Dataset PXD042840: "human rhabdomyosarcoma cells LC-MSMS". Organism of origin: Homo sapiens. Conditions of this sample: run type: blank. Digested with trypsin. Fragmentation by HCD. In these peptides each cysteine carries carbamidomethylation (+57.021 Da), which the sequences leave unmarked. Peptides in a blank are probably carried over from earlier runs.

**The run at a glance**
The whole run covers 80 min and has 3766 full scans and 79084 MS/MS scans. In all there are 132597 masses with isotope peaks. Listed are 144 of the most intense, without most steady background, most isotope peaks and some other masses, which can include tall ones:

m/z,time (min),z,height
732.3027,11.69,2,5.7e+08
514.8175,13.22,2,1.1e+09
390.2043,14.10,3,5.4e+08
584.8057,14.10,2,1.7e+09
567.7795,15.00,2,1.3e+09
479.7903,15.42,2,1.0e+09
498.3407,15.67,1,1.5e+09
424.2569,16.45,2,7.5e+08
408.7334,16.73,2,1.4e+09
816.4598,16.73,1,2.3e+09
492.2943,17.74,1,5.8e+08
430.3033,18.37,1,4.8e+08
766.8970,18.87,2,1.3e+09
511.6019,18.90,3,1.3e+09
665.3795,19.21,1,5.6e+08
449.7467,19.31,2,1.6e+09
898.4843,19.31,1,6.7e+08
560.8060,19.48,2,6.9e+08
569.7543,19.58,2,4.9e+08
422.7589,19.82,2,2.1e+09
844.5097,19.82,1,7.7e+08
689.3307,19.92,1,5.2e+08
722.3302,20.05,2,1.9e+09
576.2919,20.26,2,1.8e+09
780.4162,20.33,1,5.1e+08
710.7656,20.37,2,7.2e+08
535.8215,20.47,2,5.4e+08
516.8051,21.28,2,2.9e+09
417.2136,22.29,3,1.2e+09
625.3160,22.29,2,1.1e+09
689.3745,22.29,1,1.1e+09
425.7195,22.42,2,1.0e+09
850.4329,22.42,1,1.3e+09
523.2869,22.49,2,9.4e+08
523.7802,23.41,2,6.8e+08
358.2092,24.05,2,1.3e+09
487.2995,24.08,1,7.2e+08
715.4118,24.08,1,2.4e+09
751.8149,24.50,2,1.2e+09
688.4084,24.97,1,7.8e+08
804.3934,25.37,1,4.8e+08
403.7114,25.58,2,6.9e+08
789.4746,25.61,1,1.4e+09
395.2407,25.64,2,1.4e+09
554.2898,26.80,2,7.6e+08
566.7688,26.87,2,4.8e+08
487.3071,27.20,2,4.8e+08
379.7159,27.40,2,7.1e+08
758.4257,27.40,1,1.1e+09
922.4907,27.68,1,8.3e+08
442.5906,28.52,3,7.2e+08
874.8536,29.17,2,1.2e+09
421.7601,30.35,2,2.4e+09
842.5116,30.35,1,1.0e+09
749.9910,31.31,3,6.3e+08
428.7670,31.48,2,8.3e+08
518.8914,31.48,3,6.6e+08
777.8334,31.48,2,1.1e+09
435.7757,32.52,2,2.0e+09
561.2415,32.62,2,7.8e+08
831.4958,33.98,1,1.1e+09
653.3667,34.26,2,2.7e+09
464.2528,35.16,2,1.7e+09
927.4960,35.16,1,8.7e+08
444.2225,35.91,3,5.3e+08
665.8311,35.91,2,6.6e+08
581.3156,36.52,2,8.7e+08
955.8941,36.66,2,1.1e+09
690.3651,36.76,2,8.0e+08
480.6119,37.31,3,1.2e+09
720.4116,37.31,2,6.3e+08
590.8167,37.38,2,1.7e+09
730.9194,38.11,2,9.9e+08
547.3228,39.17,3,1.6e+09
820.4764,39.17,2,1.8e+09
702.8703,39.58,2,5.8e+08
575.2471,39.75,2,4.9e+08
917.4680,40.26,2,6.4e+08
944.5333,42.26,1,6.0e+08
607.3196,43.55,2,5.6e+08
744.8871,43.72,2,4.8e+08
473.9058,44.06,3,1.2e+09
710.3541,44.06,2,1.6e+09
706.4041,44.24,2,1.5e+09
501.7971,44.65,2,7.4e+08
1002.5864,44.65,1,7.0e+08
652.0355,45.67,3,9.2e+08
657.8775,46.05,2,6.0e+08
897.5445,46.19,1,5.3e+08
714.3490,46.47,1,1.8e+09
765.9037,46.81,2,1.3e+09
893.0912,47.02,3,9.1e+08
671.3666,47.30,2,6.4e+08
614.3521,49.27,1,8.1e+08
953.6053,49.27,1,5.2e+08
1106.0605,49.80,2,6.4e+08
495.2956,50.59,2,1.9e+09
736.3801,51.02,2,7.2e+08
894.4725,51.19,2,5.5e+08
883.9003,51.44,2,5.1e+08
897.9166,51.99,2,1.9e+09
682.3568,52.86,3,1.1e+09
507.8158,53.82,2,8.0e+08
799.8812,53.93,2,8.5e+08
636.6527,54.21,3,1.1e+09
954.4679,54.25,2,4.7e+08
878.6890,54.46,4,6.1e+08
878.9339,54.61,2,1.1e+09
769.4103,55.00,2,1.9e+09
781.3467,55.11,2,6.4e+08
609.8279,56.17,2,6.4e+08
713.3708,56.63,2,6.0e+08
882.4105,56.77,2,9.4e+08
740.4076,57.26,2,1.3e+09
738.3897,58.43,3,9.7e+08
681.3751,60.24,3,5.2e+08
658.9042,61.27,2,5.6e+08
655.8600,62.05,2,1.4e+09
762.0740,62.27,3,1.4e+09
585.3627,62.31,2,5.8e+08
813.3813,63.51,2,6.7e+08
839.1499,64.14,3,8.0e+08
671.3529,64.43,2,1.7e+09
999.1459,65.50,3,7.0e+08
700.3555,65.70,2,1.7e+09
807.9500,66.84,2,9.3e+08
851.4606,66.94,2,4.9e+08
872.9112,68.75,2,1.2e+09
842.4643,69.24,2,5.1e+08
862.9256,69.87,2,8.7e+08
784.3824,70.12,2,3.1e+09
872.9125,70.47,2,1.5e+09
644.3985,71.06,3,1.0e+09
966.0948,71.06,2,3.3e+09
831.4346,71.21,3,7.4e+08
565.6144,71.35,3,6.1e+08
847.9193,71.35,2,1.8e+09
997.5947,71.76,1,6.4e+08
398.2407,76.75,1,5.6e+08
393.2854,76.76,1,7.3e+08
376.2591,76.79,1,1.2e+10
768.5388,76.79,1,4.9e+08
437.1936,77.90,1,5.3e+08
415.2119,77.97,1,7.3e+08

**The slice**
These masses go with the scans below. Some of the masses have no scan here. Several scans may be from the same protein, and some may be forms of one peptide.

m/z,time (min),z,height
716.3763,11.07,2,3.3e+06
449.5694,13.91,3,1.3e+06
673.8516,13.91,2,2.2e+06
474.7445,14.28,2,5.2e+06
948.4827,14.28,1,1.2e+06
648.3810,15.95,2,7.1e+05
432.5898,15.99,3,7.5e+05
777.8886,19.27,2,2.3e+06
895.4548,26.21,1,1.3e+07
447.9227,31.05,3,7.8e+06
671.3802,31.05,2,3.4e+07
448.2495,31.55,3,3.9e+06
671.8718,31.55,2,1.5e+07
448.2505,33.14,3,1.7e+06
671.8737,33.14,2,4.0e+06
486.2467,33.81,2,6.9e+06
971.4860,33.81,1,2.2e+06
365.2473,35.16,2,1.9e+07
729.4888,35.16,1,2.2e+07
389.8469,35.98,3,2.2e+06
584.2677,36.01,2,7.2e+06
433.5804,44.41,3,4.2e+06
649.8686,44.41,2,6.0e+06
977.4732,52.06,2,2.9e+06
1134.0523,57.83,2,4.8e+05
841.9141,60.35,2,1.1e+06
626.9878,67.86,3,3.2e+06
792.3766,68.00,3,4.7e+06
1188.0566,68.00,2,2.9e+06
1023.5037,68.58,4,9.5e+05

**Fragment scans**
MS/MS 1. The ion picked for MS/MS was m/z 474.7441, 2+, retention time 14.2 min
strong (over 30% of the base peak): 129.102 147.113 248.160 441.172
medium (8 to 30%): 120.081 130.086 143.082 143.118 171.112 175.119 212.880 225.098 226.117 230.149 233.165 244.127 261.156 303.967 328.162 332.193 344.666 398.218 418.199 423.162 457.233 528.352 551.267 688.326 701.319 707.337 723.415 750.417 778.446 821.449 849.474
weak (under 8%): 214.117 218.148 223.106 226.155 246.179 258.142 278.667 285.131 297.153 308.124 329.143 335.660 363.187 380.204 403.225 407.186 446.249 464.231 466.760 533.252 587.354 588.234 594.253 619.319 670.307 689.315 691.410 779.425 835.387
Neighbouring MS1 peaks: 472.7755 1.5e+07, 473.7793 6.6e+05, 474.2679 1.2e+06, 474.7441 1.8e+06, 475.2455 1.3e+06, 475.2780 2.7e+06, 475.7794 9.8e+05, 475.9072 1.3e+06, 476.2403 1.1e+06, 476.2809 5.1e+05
Best hit: LFHSTDTK 99%
From: E3 ubiquitin-protein ligase RNF114 (RNF114, Q9Y508)
Annotation: {"147.113": "y1+", "248.160": "y2+", "363.187": "y3+", "464.231": "y4+", "551.267": "y5+", "688.326": "y6+", "344.666": "y6++", "835.387": "y7+", "418.199": "y7++", "261.156": "b2+", "398.218": "b3+", "701.319": "b6+", "129.102": "y1-H2O+", "130.086": "y1-NH3+", "230.149": "y2-H2O+", "533.252": "y5-H2O+", "670.307": "y6-H2O+", "335.660": "y6-H2O++", "380.204": "b3-H2O+", "233.165": "a2+", "225.098": "int(HS)", "441.172": "int(HSTD)", "120.081": "Imm-F"}
Apparently also in the isolation window: KAYGQALAK (2+, m/z 475.28): y2+ 218.148, y6+ 587.354, b6+ 619.319, y7+ 750.417, y8+ 821.449

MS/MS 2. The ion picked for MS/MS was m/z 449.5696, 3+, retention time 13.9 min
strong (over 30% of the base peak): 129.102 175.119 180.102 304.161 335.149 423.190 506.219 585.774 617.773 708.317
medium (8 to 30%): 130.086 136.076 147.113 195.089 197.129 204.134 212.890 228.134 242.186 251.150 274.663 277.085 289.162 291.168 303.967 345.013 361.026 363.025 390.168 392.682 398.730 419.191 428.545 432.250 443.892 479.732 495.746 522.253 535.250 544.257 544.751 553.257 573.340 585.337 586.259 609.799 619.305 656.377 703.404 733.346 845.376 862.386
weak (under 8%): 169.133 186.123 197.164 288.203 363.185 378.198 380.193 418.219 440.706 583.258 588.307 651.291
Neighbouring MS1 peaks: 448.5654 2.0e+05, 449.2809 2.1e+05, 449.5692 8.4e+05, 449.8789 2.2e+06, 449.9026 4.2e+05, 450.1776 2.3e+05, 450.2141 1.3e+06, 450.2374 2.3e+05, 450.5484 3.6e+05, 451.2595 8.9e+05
Best hit: KLDKENLSDER 99%
From: Regulator of nonsense transcripts 3B (UPF3B, Q9BZI7)
Annotation: {"175.119": "y1+", "304.161": "y2+", "419.191": "y3+", "506.219": "y4+", "619.305": "y5+", "733.346": "y6+", "862.386": "y7+", "495.746": "y8++", "553.257": "y9++", "609.799": "y10++", "242.186": "b2+", "423.190": "y7-NH3++", "544.257": "y9-H2O++", "544.751": "y9-NH3++", "443.892": "parent-NH3+++"}
Apparently also in the isolation window: LM[Oxidation]ELHGEGSSSGK (3+, m/z 449.88): y1+ 147.113, y2+ 204.134, y3+ 291.168, y4+ 378.198, b3+ 390.168, y6+ 522.253, y7+ 651.291, y8+ 708.317, y9+ 845.376

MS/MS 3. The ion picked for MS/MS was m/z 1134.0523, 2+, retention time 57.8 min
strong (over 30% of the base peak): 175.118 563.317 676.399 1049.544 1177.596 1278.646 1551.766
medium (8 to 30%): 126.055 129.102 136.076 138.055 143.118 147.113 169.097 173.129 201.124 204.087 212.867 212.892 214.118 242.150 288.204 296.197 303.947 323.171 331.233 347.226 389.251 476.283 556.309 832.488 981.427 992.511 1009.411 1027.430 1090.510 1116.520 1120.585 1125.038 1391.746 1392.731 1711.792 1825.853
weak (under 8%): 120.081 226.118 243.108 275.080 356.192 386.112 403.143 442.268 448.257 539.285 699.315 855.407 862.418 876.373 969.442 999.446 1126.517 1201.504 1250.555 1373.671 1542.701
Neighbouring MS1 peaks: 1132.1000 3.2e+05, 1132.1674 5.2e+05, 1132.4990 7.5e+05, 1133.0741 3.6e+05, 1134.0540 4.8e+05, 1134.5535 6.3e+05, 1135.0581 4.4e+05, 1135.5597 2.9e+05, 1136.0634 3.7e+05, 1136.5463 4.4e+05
Best hit: LSLQNCCLTGAGCGVLSSTLR 99%
From: Ribonuclease inhibitor (RNH1, P13489)
Annotation: {"175.118": "y1+", "288.204": "y2+", "389.251": "y3+", "476.283": "y4+", "563.317": "y5+", "676.399": "y6+", "832.488": "y8+", "992.511": "y9+", "1049.544": "y10+", "1120.585": "y11+", "1177.596": "y12+", "1278.646": "y13+", "1391.746": "y14+", "1551.766": "y15+", "1711.792": "y16+", "1825.853": "y17+", "201.124": "b2+", "442.268": "b4+", "556.309": "b5+", "876.373": "b7+", "1090.510": "b9+", "296.197": "b3-H2O+", "539.285": "b5-NH3+", "699.315": "b6-NH3+", "173.129": "a2+", "1125.038": "parent-H2O++", "242.150": "int(LQ)", "243.108": "int(QN)", "275.080": "int(NC)", "356.192": "int(LQN)"}

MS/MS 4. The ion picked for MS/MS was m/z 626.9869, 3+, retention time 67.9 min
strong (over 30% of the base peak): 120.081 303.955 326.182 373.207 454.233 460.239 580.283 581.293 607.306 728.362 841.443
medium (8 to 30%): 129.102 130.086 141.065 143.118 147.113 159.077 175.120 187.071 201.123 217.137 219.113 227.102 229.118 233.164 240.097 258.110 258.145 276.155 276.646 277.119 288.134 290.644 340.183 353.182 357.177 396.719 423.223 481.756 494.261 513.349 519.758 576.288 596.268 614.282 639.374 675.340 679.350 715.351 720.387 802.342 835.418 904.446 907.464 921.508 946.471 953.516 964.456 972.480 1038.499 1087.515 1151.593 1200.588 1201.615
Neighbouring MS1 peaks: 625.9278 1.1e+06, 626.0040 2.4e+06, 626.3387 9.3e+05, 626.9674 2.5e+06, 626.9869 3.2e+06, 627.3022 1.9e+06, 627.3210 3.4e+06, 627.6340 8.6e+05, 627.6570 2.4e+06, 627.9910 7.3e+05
Best hit: ADKQHVLDMLFSAFEK 99%
From: General transcription factor IIF subunit 2 (GTF2F2, P13984)
Annotation: {"147.113": "y1+", "276.155": "y2+", "423.223": "y3+", "494.261": "y4+", "581.293": "y5+", "728.362": "y6+", "841.443": "y7+", "972.480": "y8+", "1087.515": "y9+", "1200.588": "y10+", "904.446": "y15++", "187.071": "b2+", "580.283": "b5+", "290.644": "b5++", "679.350": "b6+", "340.183": "b6++", "396.719": "b7++", "907.464": "b8+", "454.233": "b8++", "1038.499": "b9+", "519.758": "b9++", "1151.593": "b10+", "576.288": "b10++", "129.102": "y1-H2O+", "130.086": "y1-NH3+", "258.145": "y2-H2O+", "159.077": "a2+", "201.123": "int(LD-CO)", "219.113": "int(AF)", "229.118": "int(LD)", "277.119": "int(FE)", "120.081": "Imm-F"}

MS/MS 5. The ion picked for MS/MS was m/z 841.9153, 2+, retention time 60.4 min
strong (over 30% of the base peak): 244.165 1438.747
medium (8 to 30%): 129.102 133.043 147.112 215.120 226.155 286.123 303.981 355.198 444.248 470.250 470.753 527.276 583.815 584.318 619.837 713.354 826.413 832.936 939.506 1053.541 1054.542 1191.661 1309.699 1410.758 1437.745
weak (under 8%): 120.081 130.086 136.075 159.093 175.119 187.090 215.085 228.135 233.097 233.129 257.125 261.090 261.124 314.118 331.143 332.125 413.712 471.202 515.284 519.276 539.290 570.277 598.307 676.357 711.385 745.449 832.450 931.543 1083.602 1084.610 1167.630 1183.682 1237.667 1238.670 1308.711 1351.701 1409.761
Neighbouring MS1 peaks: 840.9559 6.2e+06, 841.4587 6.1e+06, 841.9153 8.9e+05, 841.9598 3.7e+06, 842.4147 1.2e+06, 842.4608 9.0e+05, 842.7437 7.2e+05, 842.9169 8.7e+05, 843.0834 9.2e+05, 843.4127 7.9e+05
Best hit: EMACPYSVLISGDIK 99%
From: Protein FAM98B (FAM98B, Q52LJ0)
Annotation: {"147.112": "y1+", "519.276": "y5+", "745.449": "y7+", "931.543": "y9+", "1191.661": "y11+", "1351.701": "y12+", "676.357": "y12++", "261.090": "b2+", "332.125": "b3+", "129.102": "y1-H2O+", "130.086": "y1-NH3+", "539.290": "y10-NH3++", "314.118": "b3-H2O+", "233.097": "a2+", "133.043": "Imm-C(cam)", "136.075": "Imm-Y"}

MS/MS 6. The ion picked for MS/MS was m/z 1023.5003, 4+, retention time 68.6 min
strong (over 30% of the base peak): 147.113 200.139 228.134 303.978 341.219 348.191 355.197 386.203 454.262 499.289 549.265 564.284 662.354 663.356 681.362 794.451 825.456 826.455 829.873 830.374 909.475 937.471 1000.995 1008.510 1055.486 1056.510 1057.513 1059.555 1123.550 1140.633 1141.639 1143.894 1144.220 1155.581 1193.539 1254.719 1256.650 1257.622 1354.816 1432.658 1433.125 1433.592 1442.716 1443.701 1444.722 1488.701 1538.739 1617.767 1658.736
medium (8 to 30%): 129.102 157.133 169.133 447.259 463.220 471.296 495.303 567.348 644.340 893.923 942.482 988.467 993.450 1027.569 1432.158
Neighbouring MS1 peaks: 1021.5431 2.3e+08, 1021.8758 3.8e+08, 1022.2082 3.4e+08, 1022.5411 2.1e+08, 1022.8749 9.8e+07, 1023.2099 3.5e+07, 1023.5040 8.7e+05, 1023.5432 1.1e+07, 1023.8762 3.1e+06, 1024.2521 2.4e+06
Best hit: ALSGGLYPVSAVLCDDDIMLTIKPGEHGSTYGGNPLGCR 90%
From: Ornithine aminotransferase, mitochondrial (OAT, P04181)
Annotation: {"993.450": "y9+", "1658.736": "y16+", "829.873": "y16++", "893.923": "y17++", "1000.995": "y19++", "1057.513": "y20++", "1432.158": "y26++", "1488.701": "y27++", "1143.894": "y32+++", "386.203": "b5+", "499.289": "b6+", "662.354": "b7+", "644.340": "b7-H2O+", "1256.650": "b24-H2O++", "157.133": "a2+", "471.296": "a6+", "228.134": "int(GGL)", "355.197": "int(PVSA)", "830.374": "y16++ iso1", "1144.220": "y32+++ iso1", "1432.658": "y26++ iso1"}
Apparently also in the isolation window: AEPPQCTSLAWSADGQTLFAGYTDNLVR (3+, m/z 1023.49): y8+ 937.471, y9+ 1008.510, b10+ 1055.486, y10+ 1155.581

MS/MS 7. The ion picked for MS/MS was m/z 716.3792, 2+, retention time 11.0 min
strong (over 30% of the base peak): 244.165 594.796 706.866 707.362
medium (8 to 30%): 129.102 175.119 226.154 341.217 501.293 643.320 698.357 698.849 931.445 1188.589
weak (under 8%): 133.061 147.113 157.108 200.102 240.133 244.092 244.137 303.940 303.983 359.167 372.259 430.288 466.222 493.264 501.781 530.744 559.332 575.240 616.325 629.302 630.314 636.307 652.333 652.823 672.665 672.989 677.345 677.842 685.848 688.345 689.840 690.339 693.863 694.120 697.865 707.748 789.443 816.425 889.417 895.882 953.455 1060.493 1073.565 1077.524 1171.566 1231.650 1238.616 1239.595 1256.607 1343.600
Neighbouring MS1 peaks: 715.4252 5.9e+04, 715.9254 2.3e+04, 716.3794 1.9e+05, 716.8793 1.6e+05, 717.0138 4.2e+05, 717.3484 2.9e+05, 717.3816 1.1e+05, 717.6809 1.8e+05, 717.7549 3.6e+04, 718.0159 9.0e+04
Best hit: RSDSELKDEKPK 99%
From: Regulator of nonsense transcripts 3B (UPF3B, Q9BZI7)
Annotation: {"147.113": "y1+", "244.165": "y2+", "372.259": "y3+", "501.293": "y4+", "616.325": "y5+", "1073.565": "y9+", "244.137": "b2+", "359.167": "b3+", "575.240": "b5+", "816.425": "b7+", "931.445": "b8+", "466.222": "b8++", "1060.493": "b9+", "530.744": "b9++", "1188.589": "b10+", "594.796": "b10++", "643.320": "b11++", "129.102": "y1-H2O+", "226.154": "y2-H2O+", "1171.566": "b10-NH3+", "707.362": "parent-H2O++"}

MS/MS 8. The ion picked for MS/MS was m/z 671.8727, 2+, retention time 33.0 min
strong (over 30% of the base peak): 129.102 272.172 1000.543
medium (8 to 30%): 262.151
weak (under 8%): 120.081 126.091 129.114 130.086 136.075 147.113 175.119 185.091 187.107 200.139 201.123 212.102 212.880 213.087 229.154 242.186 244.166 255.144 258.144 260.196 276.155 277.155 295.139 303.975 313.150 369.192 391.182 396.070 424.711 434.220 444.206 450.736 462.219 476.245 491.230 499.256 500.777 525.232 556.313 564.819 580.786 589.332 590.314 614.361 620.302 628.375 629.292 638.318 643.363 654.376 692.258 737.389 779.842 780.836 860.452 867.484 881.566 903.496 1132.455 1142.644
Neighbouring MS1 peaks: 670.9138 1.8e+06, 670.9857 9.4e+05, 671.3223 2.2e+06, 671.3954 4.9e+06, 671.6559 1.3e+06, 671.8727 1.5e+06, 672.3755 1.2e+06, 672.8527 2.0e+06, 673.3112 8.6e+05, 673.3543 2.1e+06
Best hit: DVKPSNILVN[Deamidated]SR 95%
From: Dual specificity mitogen-activated protein kinase kinase 1 (MAP2K1, Q02750) (or a close relative)
Annotation: {"175.119": "y1+", "262.151": "y2+", "476.245": "y4+", "589.332": "y5+", "903.496": "y8+", "1000.543": "y9+", "500.777": "y9++", "564.819": "y10++", "614.361": "y11++", "867.484": "b8+", "556.313": "y10-NH3++", "737.389": "b7-NH3+", "369.192": "b7-NH3++", "187.107": "a2+", "129.114": "Imm-R"}

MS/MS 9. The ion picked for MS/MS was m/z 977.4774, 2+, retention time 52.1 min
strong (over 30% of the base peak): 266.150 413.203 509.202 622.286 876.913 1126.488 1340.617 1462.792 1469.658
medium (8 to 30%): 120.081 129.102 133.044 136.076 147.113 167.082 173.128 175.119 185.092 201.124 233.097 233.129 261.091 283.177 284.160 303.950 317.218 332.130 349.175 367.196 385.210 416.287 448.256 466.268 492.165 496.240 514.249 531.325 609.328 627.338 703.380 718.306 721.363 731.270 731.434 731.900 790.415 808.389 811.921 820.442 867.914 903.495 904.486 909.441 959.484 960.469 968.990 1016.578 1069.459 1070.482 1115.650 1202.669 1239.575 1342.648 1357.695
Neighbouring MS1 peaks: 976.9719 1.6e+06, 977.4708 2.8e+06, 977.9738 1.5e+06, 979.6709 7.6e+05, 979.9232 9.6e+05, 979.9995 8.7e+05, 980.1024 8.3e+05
Compared with scan 5, the neutral mass is about 271.12 Da heavier. The peaks in common include scan 5's b2+ and b3+. Moved by the same mass, divided by the ion's charge: that scan's y5+ to 790.415 (y7+ here), y7+ to 1016.578 (y9+ here), y9+ to 1202.669 (y11+ here), y11+ to 1462.792 (y13+ here), y12++ to 811.921 (y14++ here).
Best hit: EMACPYSVLISGDIKDR 99%
From: Protein FAM98B (FAM98B, Q52LJ0)
Annotation: {"175.119": "y1+", "531.325": "y4+", "703.380": "y6+", "790.415": "y7+", "903.495": "y8+", "1016.578": "y9+", "1115.650": "y10+", "1202.669": "y11+", "1462.792": "y13+", "731.900": "y13++", "811.921": "y14++", "261.091": "b2+", "332.130": "b3+", "492.165": "b4+", "233.097": "a2+", "133.044": "Imm-C(cam)", "136.076": "Imm-Y"}
Apparently also in the isolation window: SLPSVETLGCTSVICSDK (2+, m/z 976.97): y1+ 147.113, b2+ 201.124, y3+ 349.175, b4+ 385.210, y4+ 509.202, y5+ 622.286, y6+ 721.363, y7+ 808.389, y8+ 909.441, y10+ 1126.488, y11+ 1239.575, y12+ 1340.617

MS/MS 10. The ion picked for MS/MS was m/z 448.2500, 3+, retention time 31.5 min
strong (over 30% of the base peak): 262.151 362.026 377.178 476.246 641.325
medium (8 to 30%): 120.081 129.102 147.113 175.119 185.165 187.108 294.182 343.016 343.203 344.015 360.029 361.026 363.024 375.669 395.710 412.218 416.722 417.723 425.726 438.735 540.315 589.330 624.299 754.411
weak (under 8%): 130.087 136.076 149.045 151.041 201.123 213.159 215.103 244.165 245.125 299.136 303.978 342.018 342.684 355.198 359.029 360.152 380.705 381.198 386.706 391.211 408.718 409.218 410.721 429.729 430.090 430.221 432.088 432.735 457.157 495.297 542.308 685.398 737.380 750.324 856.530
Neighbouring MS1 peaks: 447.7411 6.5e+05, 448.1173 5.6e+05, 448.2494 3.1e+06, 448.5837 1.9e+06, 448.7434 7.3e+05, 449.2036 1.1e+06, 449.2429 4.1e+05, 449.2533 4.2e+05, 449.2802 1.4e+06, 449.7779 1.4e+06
The same neutral mass as scan 8, in a different charge state, but 2 min earlier. The peaks in common include scan 8's y1+, y2+, y4+ and y5+.
Best hit: DVKPSNILVN[Deamidated]SR 99%
From: Dual specificity mitogen-activated protein kinase kinase 1 (MAP2K1, Q02750) (or a close relative)
Annotation: {"175.119": "y1+", "262.151": "y2+", "377.178": "y3+", "476.246": "y4+", "589.330": "y5+", "215.103": "b2+", "641.325": "b6+", "754.411": "b7+", "245.125": "y2-NH3+", "360.152": "y3-NH3+", "624.299": "b6-NH3+", "737.380": "b7-NH3+", "187.108": "a2+", "185.165": "int(LV-CO)", "213.159": "int(LV)", "299.136": "int(PSN)", "412.218": "int(PSNI)"}

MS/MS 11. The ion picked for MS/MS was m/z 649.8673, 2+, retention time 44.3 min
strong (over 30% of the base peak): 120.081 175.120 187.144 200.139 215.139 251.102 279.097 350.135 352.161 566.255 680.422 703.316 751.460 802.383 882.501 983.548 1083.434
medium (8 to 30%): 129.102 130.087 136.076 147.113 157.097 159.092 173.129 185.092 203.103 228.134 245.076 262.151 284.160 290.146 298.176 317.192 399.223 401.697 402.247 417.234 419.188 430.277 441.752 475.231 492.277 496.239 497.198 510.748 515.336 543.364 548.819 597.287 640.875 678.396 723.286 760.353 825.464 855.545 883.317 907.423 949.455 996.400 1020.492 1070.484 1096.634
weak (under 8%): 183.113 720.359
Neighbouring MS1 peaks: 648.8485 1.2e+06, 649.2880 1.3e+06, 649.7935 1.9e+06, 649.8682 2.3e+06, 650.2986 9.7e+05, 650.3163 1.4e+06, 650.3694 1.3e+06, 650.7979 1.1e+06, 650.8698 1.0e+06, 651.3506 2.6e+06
Best hit: TTITMAHLLAAR 99%
From: Protein FAM98B (FAM98B, Q52LJ0)
Annotation: {"175.120": "y1+", "317.192": "y3+", "430.277": "y4+", "543.364": "y5+", "680.422": "y6+", "751.460": "y7+", "882.501": "y8+", "441.752": "y8++", "983.548": "y9+", "492.277": "y9++", "1096.634": "y10+", "548.819": "y10++", "203.103": "b2+", "417.234": "b4+", "185.092": "b2-H2O+", "298.176": "b3-H2O+", "399.223": "b4-H2O+"}
Apparently also in the isolation window: TISLCCWDSR (2+, m/z 649.29): b2+ 215.139, y2+ 262.151, y5+ 723.286, y6+ 883.317, y7+ 996.400, y8+ 1083.434

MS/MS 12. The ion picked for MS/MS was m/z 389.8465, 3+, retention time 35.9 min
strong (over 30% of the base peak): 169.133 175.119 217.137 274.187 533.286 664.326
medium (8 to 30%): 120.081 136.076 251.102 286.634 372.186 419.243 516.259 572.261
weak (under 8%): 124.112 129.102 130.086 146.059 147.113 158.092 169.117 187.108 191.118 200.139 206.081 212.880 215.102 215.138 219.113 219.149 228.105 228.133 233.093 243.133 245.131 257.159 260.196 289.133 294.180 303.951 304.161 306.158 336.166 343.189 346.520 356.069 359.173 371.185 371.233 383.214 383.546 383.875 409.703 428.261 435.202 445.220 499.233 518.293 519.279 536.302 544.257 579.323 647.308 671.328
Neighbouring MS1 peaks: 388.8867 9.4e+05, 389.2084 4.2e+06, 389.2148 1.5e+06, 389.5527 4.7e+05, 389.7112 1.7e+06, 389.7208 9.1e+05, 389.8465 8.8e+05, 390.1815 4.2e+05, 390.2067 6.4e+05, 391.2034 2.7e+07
Best hit: DYAFVHMER 99%
From: RNA-binding protein 4 (RBM4, Q9BWF3) (or a close relative)
Annotation: {"175.119": "y1+", "304.161": "y2+", "435.202": "y3+", "572.261": "y4+", "286.634": "y4++", "671.328": "y5+", "336.166": "y5++", "409.703": "y6++", "445.220": "y7++", "158.092": "y1-NH3+", "251.102": "a2+", "120.081": "Imm-F", "136.076": "Imm-Y"}

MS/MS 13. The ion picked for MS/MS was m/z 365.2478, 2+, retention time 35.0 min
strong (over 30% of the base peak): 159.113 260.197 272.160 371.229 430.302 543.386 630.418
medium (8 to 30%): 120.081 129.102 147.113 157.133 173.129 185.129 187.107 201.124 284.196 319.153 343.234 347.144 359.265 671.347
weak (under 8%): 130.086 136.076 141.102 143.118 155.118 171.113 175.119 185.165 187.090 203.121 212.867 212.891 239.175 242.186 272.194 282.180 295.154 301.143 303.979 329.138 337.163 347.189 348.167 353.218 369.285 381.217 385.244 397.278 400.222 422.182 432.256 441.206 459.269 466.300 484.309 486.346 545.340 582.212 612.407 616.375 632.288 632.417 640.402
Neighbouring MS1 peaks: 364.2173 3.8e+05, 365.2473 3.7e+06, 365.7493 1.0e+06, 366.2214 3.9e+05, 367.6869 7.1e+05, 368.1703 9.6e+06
Best hit: VSIAVIK 95%
From: Dual specificity mitogen-activated protein kinase kinase 1 (MAP2K1, Q02750)
Annotation: {"147.113": "y1+", "260.197": "y2+", "359.265": "y3+", "430.302": "y4+", "543.386": "y5+", "272.194": "y5++", "630.418": "y6+", "187.107": "b2+", "371.229": "b4+", "129.102": "y1-H2O+", "130.086": "y1-NH3+", "242.186": "y2-H2O+", "612.407": "y6-H2O+", "282.180": "b3-H2O+", "353.218": "b4-H2O+", "159.113": "a2+", "343.234": "a4+", "143.118": "int(AV-CO)", "157.133": "int(IA-CO)", "171.113": "int(AV)", "173.129": "int(SI-CO)", "185.129": "int(IA)", "201.124": "int(SI)", "272.160": "int(SIA)", "284.196": "int(IAV)", "397.278": "int(IAVI)"}

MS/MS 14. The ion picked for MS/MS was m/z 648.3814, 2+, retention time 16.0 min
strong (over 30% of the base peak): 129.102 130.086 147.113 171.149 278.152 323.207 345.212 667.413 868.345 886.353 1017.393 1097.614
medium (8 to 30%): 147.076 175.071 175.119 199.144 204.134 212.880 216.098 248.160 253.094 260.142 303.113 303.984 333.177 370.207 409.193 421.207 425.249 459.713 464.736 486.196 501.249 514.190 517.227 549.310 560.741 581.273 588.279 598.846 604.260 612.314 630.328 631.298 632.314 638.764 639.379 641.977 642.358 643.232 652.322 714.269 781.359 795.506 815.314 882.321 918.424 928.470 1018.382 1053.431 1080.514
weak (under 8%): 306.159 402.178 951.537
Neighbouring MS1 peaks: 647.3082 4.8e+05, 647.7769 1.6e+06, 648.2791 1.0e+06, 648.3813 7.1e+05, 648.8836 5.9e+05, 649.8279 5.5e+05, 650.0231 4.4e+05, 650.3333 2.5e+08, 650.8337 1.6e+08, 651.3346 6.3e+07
Best hit: VVGNMKPPKPTK 99%
From: Transcriptional repressor CTCF (CTCF, P49711)
Annotation: {"147.113": "y1+", "248.160": "y2+", "345.212": "y3+", "667.413": "y6+", "795.506": "y7+", "1097.614": "y10+", "549.310": "y10++", "598.846": "y11++", "199.144": "b2+", "370.207": "b4+", "501.249": "b5+", "951.537": "b9+", "129.102": "y1-H2O+", "130.086": "y1-NH3+", "612.314": "b6-NH3+", "171.149": "a2+", "639.379": "parent-H2O++", "303.113": "int(GNM)", "323.207": "int(KPP)", "402.178": "int(VGNM)"}
Apparently also in the isolation window: SSSDHEATAMMK (2+, m/z 647.78): b2+ 175.071, y2+ 278.152, y3+ 409.193, b5+ 514.190, b6+ 643.232, b7+ 714.269, y7+ 781.359, b8+ 815.314, b9+ 886.353, b10+ 1017.393

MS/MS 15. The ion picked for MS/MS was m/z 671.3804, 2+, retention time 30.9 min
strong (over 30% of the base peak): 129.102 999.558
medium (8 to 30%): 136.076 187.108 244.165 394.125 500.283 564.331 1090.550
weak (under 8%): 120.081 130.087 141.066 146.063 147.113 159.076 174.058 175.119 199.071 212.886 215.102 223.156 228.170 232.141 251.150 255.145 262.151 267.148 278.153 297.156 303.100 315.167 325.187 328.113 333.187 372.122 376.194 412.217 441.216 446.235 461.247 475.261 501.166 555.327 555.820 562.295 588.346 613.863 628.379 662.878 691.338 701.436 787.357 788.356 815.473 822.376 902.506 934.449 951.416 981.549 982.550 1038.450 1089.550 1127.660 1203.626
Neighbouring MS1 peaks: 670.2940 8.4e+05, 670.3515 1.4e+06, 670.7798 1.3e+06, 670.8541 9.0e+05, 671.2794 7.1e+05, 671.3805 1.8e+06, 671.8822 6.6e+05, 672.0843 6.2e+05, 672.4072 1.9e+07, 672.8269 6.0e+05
Against scan 10, this peptide measures about 0.98 Da lighter. Shared peaks include that scan's b2+, y1+ and y2+. Moved by the same mass: scan 10's y3+ to 376.194, y4+ to 475.261, y5+ to 588.346.
Best hit: DVKPSNILVNSR 99%
From: Dual specificity mitogen-activated protein kinase kinase 1 (MAP2K1, Q02750) (or a close relative)
Annotation: {"175.119": "y1+", "262.151": "y2+", "376.194": "y3+", "475.261": "y4+", "588.346": "y5+", "701.436": "y6+", "815.473": "y7+", "902.506": "y8+", "999.558": "y9+", "500.283": "y9++", "1127.660": "y10+", "564.331": "y10++", "613.863": "y11++", "215.102": "b2+", "981.549": "y9-H2O+", "555.327": "y10-H2O++", "555.820": "y10-NH3++", "325.187": "b3-H2O+", "187.108": "a2+", "228.170": "int(VK)", "297.156": "int(SNI-H2O)", "315.167": "int(SNI)", "412.217": "int(PSNI)", "982.550": "y9-H2O+ iso1"}

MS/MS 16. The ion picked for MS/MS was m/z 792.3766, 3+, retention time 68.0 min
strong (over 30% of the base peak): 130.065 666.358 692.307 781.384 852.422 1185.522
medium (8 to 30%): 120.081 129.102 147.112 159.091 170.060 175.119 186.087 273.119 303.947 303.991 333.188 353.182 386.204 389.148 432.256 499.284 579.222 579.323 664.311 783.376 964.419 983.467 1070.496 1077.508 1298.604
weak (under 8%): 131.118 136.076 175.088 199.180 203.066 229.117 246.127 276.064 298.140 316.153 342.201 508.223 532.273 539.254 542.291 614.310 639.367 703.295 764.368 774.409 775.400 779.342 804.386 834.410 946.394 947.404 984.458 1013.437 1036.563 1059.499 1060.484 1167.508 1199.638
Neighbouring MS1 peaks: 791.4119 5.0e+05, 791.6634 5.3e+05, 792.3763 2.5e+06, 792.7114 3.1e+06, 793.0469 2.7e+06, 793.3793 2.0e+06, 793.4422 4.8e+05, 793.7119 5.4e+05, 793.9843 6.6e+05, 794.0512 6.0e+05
Best hit: LCDFGVSGQLIDSMAN[Deamidated]SFVGTR 99%
From: Dual specificity mitogen-activated protein kinase kinase 1 (MAP2K1, Q02750) (or a close relative)
Annotation: {"175.119": "y1+", "333.188": "y3+", "432.256": "y4+", "579.323": "y5+", "666.358": "y6+", "781.384": "y7+", "852.422": "y8+", "983.467": "y9+", "1070.496": "y10+", "1185.522": "y11+", "1298.604": "y12+", "389.148": "b3+", "692.307": "b6+", "779.342": "b7+", "964.419": "b9+", "1077.508": "b10+", "834.410": "y8-H2O+", "1167.508": "y11-H2O+", "1059.499": "b10-H2O+", "1060.484": "b10-NH3+", "246.127": "a2+", "664.311": "a6+", "186.087": "int(GQ)", "203.066": "int(DS)", "229.117": "int(ID)", "273.119": "int(SGQ)", "276.064": "int(CD)", "298.140": "int(IDS-H2O)", "316.153": "int(IDS)", "342.201": "int(LID)", "386.204": "int(SGQL)", "120.081": "Imm-F"}

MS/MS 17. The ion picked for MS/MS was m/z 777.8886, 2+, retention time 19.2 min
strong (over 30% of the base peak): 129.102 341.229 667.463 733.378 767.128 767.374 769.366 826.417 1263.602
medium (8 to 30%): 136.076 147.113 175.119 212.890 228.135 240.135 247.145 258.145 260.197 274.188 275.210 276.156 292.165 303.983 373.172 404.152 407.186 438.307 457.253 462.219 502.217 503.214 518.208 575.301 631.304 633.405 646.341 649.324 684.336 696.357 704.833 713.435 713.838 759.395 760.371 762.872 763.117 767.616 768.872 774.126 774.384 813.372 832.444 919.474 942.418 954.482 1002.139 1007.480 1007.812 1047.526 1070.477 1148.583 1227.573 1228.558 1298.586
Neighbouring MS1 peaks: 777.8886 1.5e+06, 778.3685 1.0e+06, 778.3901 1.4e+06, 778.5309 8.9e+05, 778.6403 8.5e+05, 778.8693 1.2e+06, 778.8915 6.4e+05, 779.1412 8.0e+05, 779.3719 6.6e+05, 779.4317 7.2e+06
Best hit: YKDTQSVSAIGEEK 99%
From: RNA-binding protein 28 (RBM28, Q9NW13)
Annotation: {"147.113": "y1+", "276.156": "y2+", "462.219": "y4+", "575.301": "y5+", "646.341": "y6+", "733.378": "y7+", "832.444": "y8+", "919.474": "y9+", "1047.526": "y10+", "1148.583": "y11+", "1263.602": "y12+", "696.357": "y13++", "292.165": "b2+", "407.186": "b3+", "704.833": "b13++", "129.102": "y1-H2O+", "258.145": "y2-H2O+", "631.304": "b12-H2O++", "768.872": "parent-H2O++", "769.366": "parent-NH3++", "136.076": "Imm-Y"}
Apparently also in the isolation window: EKDIQEESTFSSR (2+, m/z 778.37): y1+ 175.119, b3+ 373.172, y7+ 813.372, y8+ 942.418, y9+ 1070.477, y11+ 1298.586

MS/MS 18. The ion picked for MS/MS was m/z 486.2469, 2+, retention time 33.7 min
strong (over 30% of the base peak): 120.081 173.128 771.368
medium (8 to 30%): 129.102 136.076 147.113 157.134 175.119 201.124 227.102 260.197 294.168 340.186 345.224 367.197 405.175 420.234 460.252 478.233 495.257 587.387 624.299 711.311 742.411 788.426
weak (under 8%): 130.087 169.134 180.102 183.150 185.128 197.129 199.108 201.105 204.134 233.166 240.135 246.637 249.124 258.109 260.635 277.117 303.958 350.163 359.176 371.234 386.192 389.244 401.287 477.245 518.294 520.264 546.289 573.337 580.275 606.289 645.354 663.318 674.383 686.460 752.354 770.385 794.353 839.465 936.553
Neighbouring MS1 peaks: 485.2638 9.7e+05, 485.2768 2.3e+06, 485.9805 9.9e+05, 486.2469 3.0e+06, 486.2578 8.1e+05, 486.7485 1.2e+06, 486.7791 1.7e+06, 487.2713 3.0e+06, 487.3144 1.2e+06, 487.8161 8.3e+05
Best hit: SLFEQYGK 99%
From: RNA-binding protein 4 (RBM4, Q9BWF3) (or a close relative)
Annotation: {"147.113": "y1+", "204.134": "y2+", "367.197": "y3+", "495.257": "y4+", "624.299": "y5+", "771.368": "y6+", "201.124": "b2+", "129.102": "y1-H2O+", "130.087": "y1-NH3+", "478.233": "y4-NH3+", "606.289": "y5-H2O+", "173.128": "a2+", "477.245": "parent-H2O++", "249.124": "int(FE-CO)", "258.109": "int(EQ)", "277.117": "int(FE)", "405.175": "int(FEQ)", "120.081": "Imm-F", "136.076": "Imm-Y"}
Apparently also in the isolation window: MPPVLEER (2+, m/z 485.76): y1+ 175.119, y4+ 546.289, y5+ 645.354, y6+ 742.411, y7+ 839.465

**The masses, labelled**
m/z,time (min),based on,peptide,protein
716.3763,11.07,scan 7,RSDSELKDEKPK,UPF3B
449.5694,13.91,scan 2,KLDKENLSDER,UPF3B
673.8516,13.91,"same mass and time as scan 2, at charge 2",KLDKENLSDER,UPF3B
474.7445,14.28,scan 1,LFHSTDTK,RNF114
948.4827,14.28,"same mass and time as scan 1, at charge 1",LFHSTDTK,RNF114
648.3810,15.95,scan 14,VVGNMKPPKPTK,CTCF
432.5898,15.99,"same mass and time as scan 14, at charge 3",VVGNMKPPKPTK,CTCF
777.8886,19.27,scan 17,YKDTQSVSAIGEEK,RBM28
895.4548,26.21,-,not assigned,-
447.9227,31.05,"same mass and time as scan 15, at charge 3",DVKPSNILVNSR,MAP2K1 (or a close relative)
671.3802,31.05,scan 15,DVKPSNILVNSR,MAP2K1 (or a close relative)
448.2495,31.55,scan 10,DVKPSNILVN[Deamidated]SR,MAP2K1 (or a close relative)
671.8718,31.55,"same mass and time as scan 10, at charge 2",DVKPSNILVN[Deamidated]SR,MAP2K1 (or a close relative)
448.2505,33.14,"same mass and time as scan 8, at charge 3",DVKPSNILVN[Deamidated]SR,MAP2K1 (or a close relative)
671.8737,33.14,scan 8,DVKPSNILVN[Deamidated]SR,MAP2K1 (or a close relative)
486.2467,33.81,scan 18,SLFEQYGK,RBM4 (or a close relative)
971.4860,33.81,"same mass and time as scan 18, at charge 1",SLFEQYGK,RBM4 (or a close relative)
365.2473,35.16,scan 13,VSIAVIK,MAP2K1
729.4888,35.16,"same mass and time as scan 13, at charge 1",VSIAVIK,MAP2K1
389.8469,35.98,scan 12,DYAFVHMER,RBM4 (or a close relative)
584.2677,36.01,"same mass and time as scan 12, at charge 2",DYAFVHMER,RBM4 (or a close relative)
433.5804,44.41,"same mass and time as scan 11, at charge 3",TTITMAHLLAAR,FAM98B
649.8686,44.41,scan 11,TTITMAHLLAAR,FAM98B
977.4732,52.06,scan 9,EMACPYSVLISGDIKDR,FAM98B
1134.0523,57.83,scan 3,LSLQNCCLTGAGCGVLSSTLR,RNH1
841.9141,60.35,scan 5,EMACPYSVLISGDIK,FAM98B
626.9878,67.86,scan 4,ADKQHVLDMLFSAFEK,GTF2F2
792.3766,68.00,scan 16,LCDFGVSGQLIDSMAN[Deamidated]SFVGTR,MAP2K1 (or a close relative)
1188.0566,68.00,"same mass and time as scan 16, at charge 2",LCDFGVSGQLIDSMAN[Deamidated]SFVGTR,MAP2K1 (or a close relative)
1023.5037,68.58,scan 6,ALSGGLYPVSAVLCDDDIMLTIKPGEHGSTYGGNPLGCR,OAT

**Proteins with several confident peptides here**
- Scans 2 and 7: 2 peptides of Regulator of nonsense transcripts 3B (UPF3B, Q9BZI7). These scans cover residues 303-313 and 324-335 of its 483 residues.
- Scans 5, 9 and 11: 3 peptides of Protein FAM98B (FAM98B, Q52LJ0). These scans cover residues 90-106 and 264-275 of its 433 residues.
- Scans 8, 10, 13, 15 and 16: 3 peptides of Dual specificity mitogen-activated protein kinase kinase 1 (MAP2K1, Q02750). These scans cover residues 169-175, 190-201 and 206-227 of its 393 residues. 2 of the peptides could also come from a close relative.
- Scans 12 and 18: 2 peptides of RNA-binding protein 4 (RBM4, Q9BWF3). These scans cover residues 20-27 and 112-120 of its 364 residues. Each could also come from a close relative.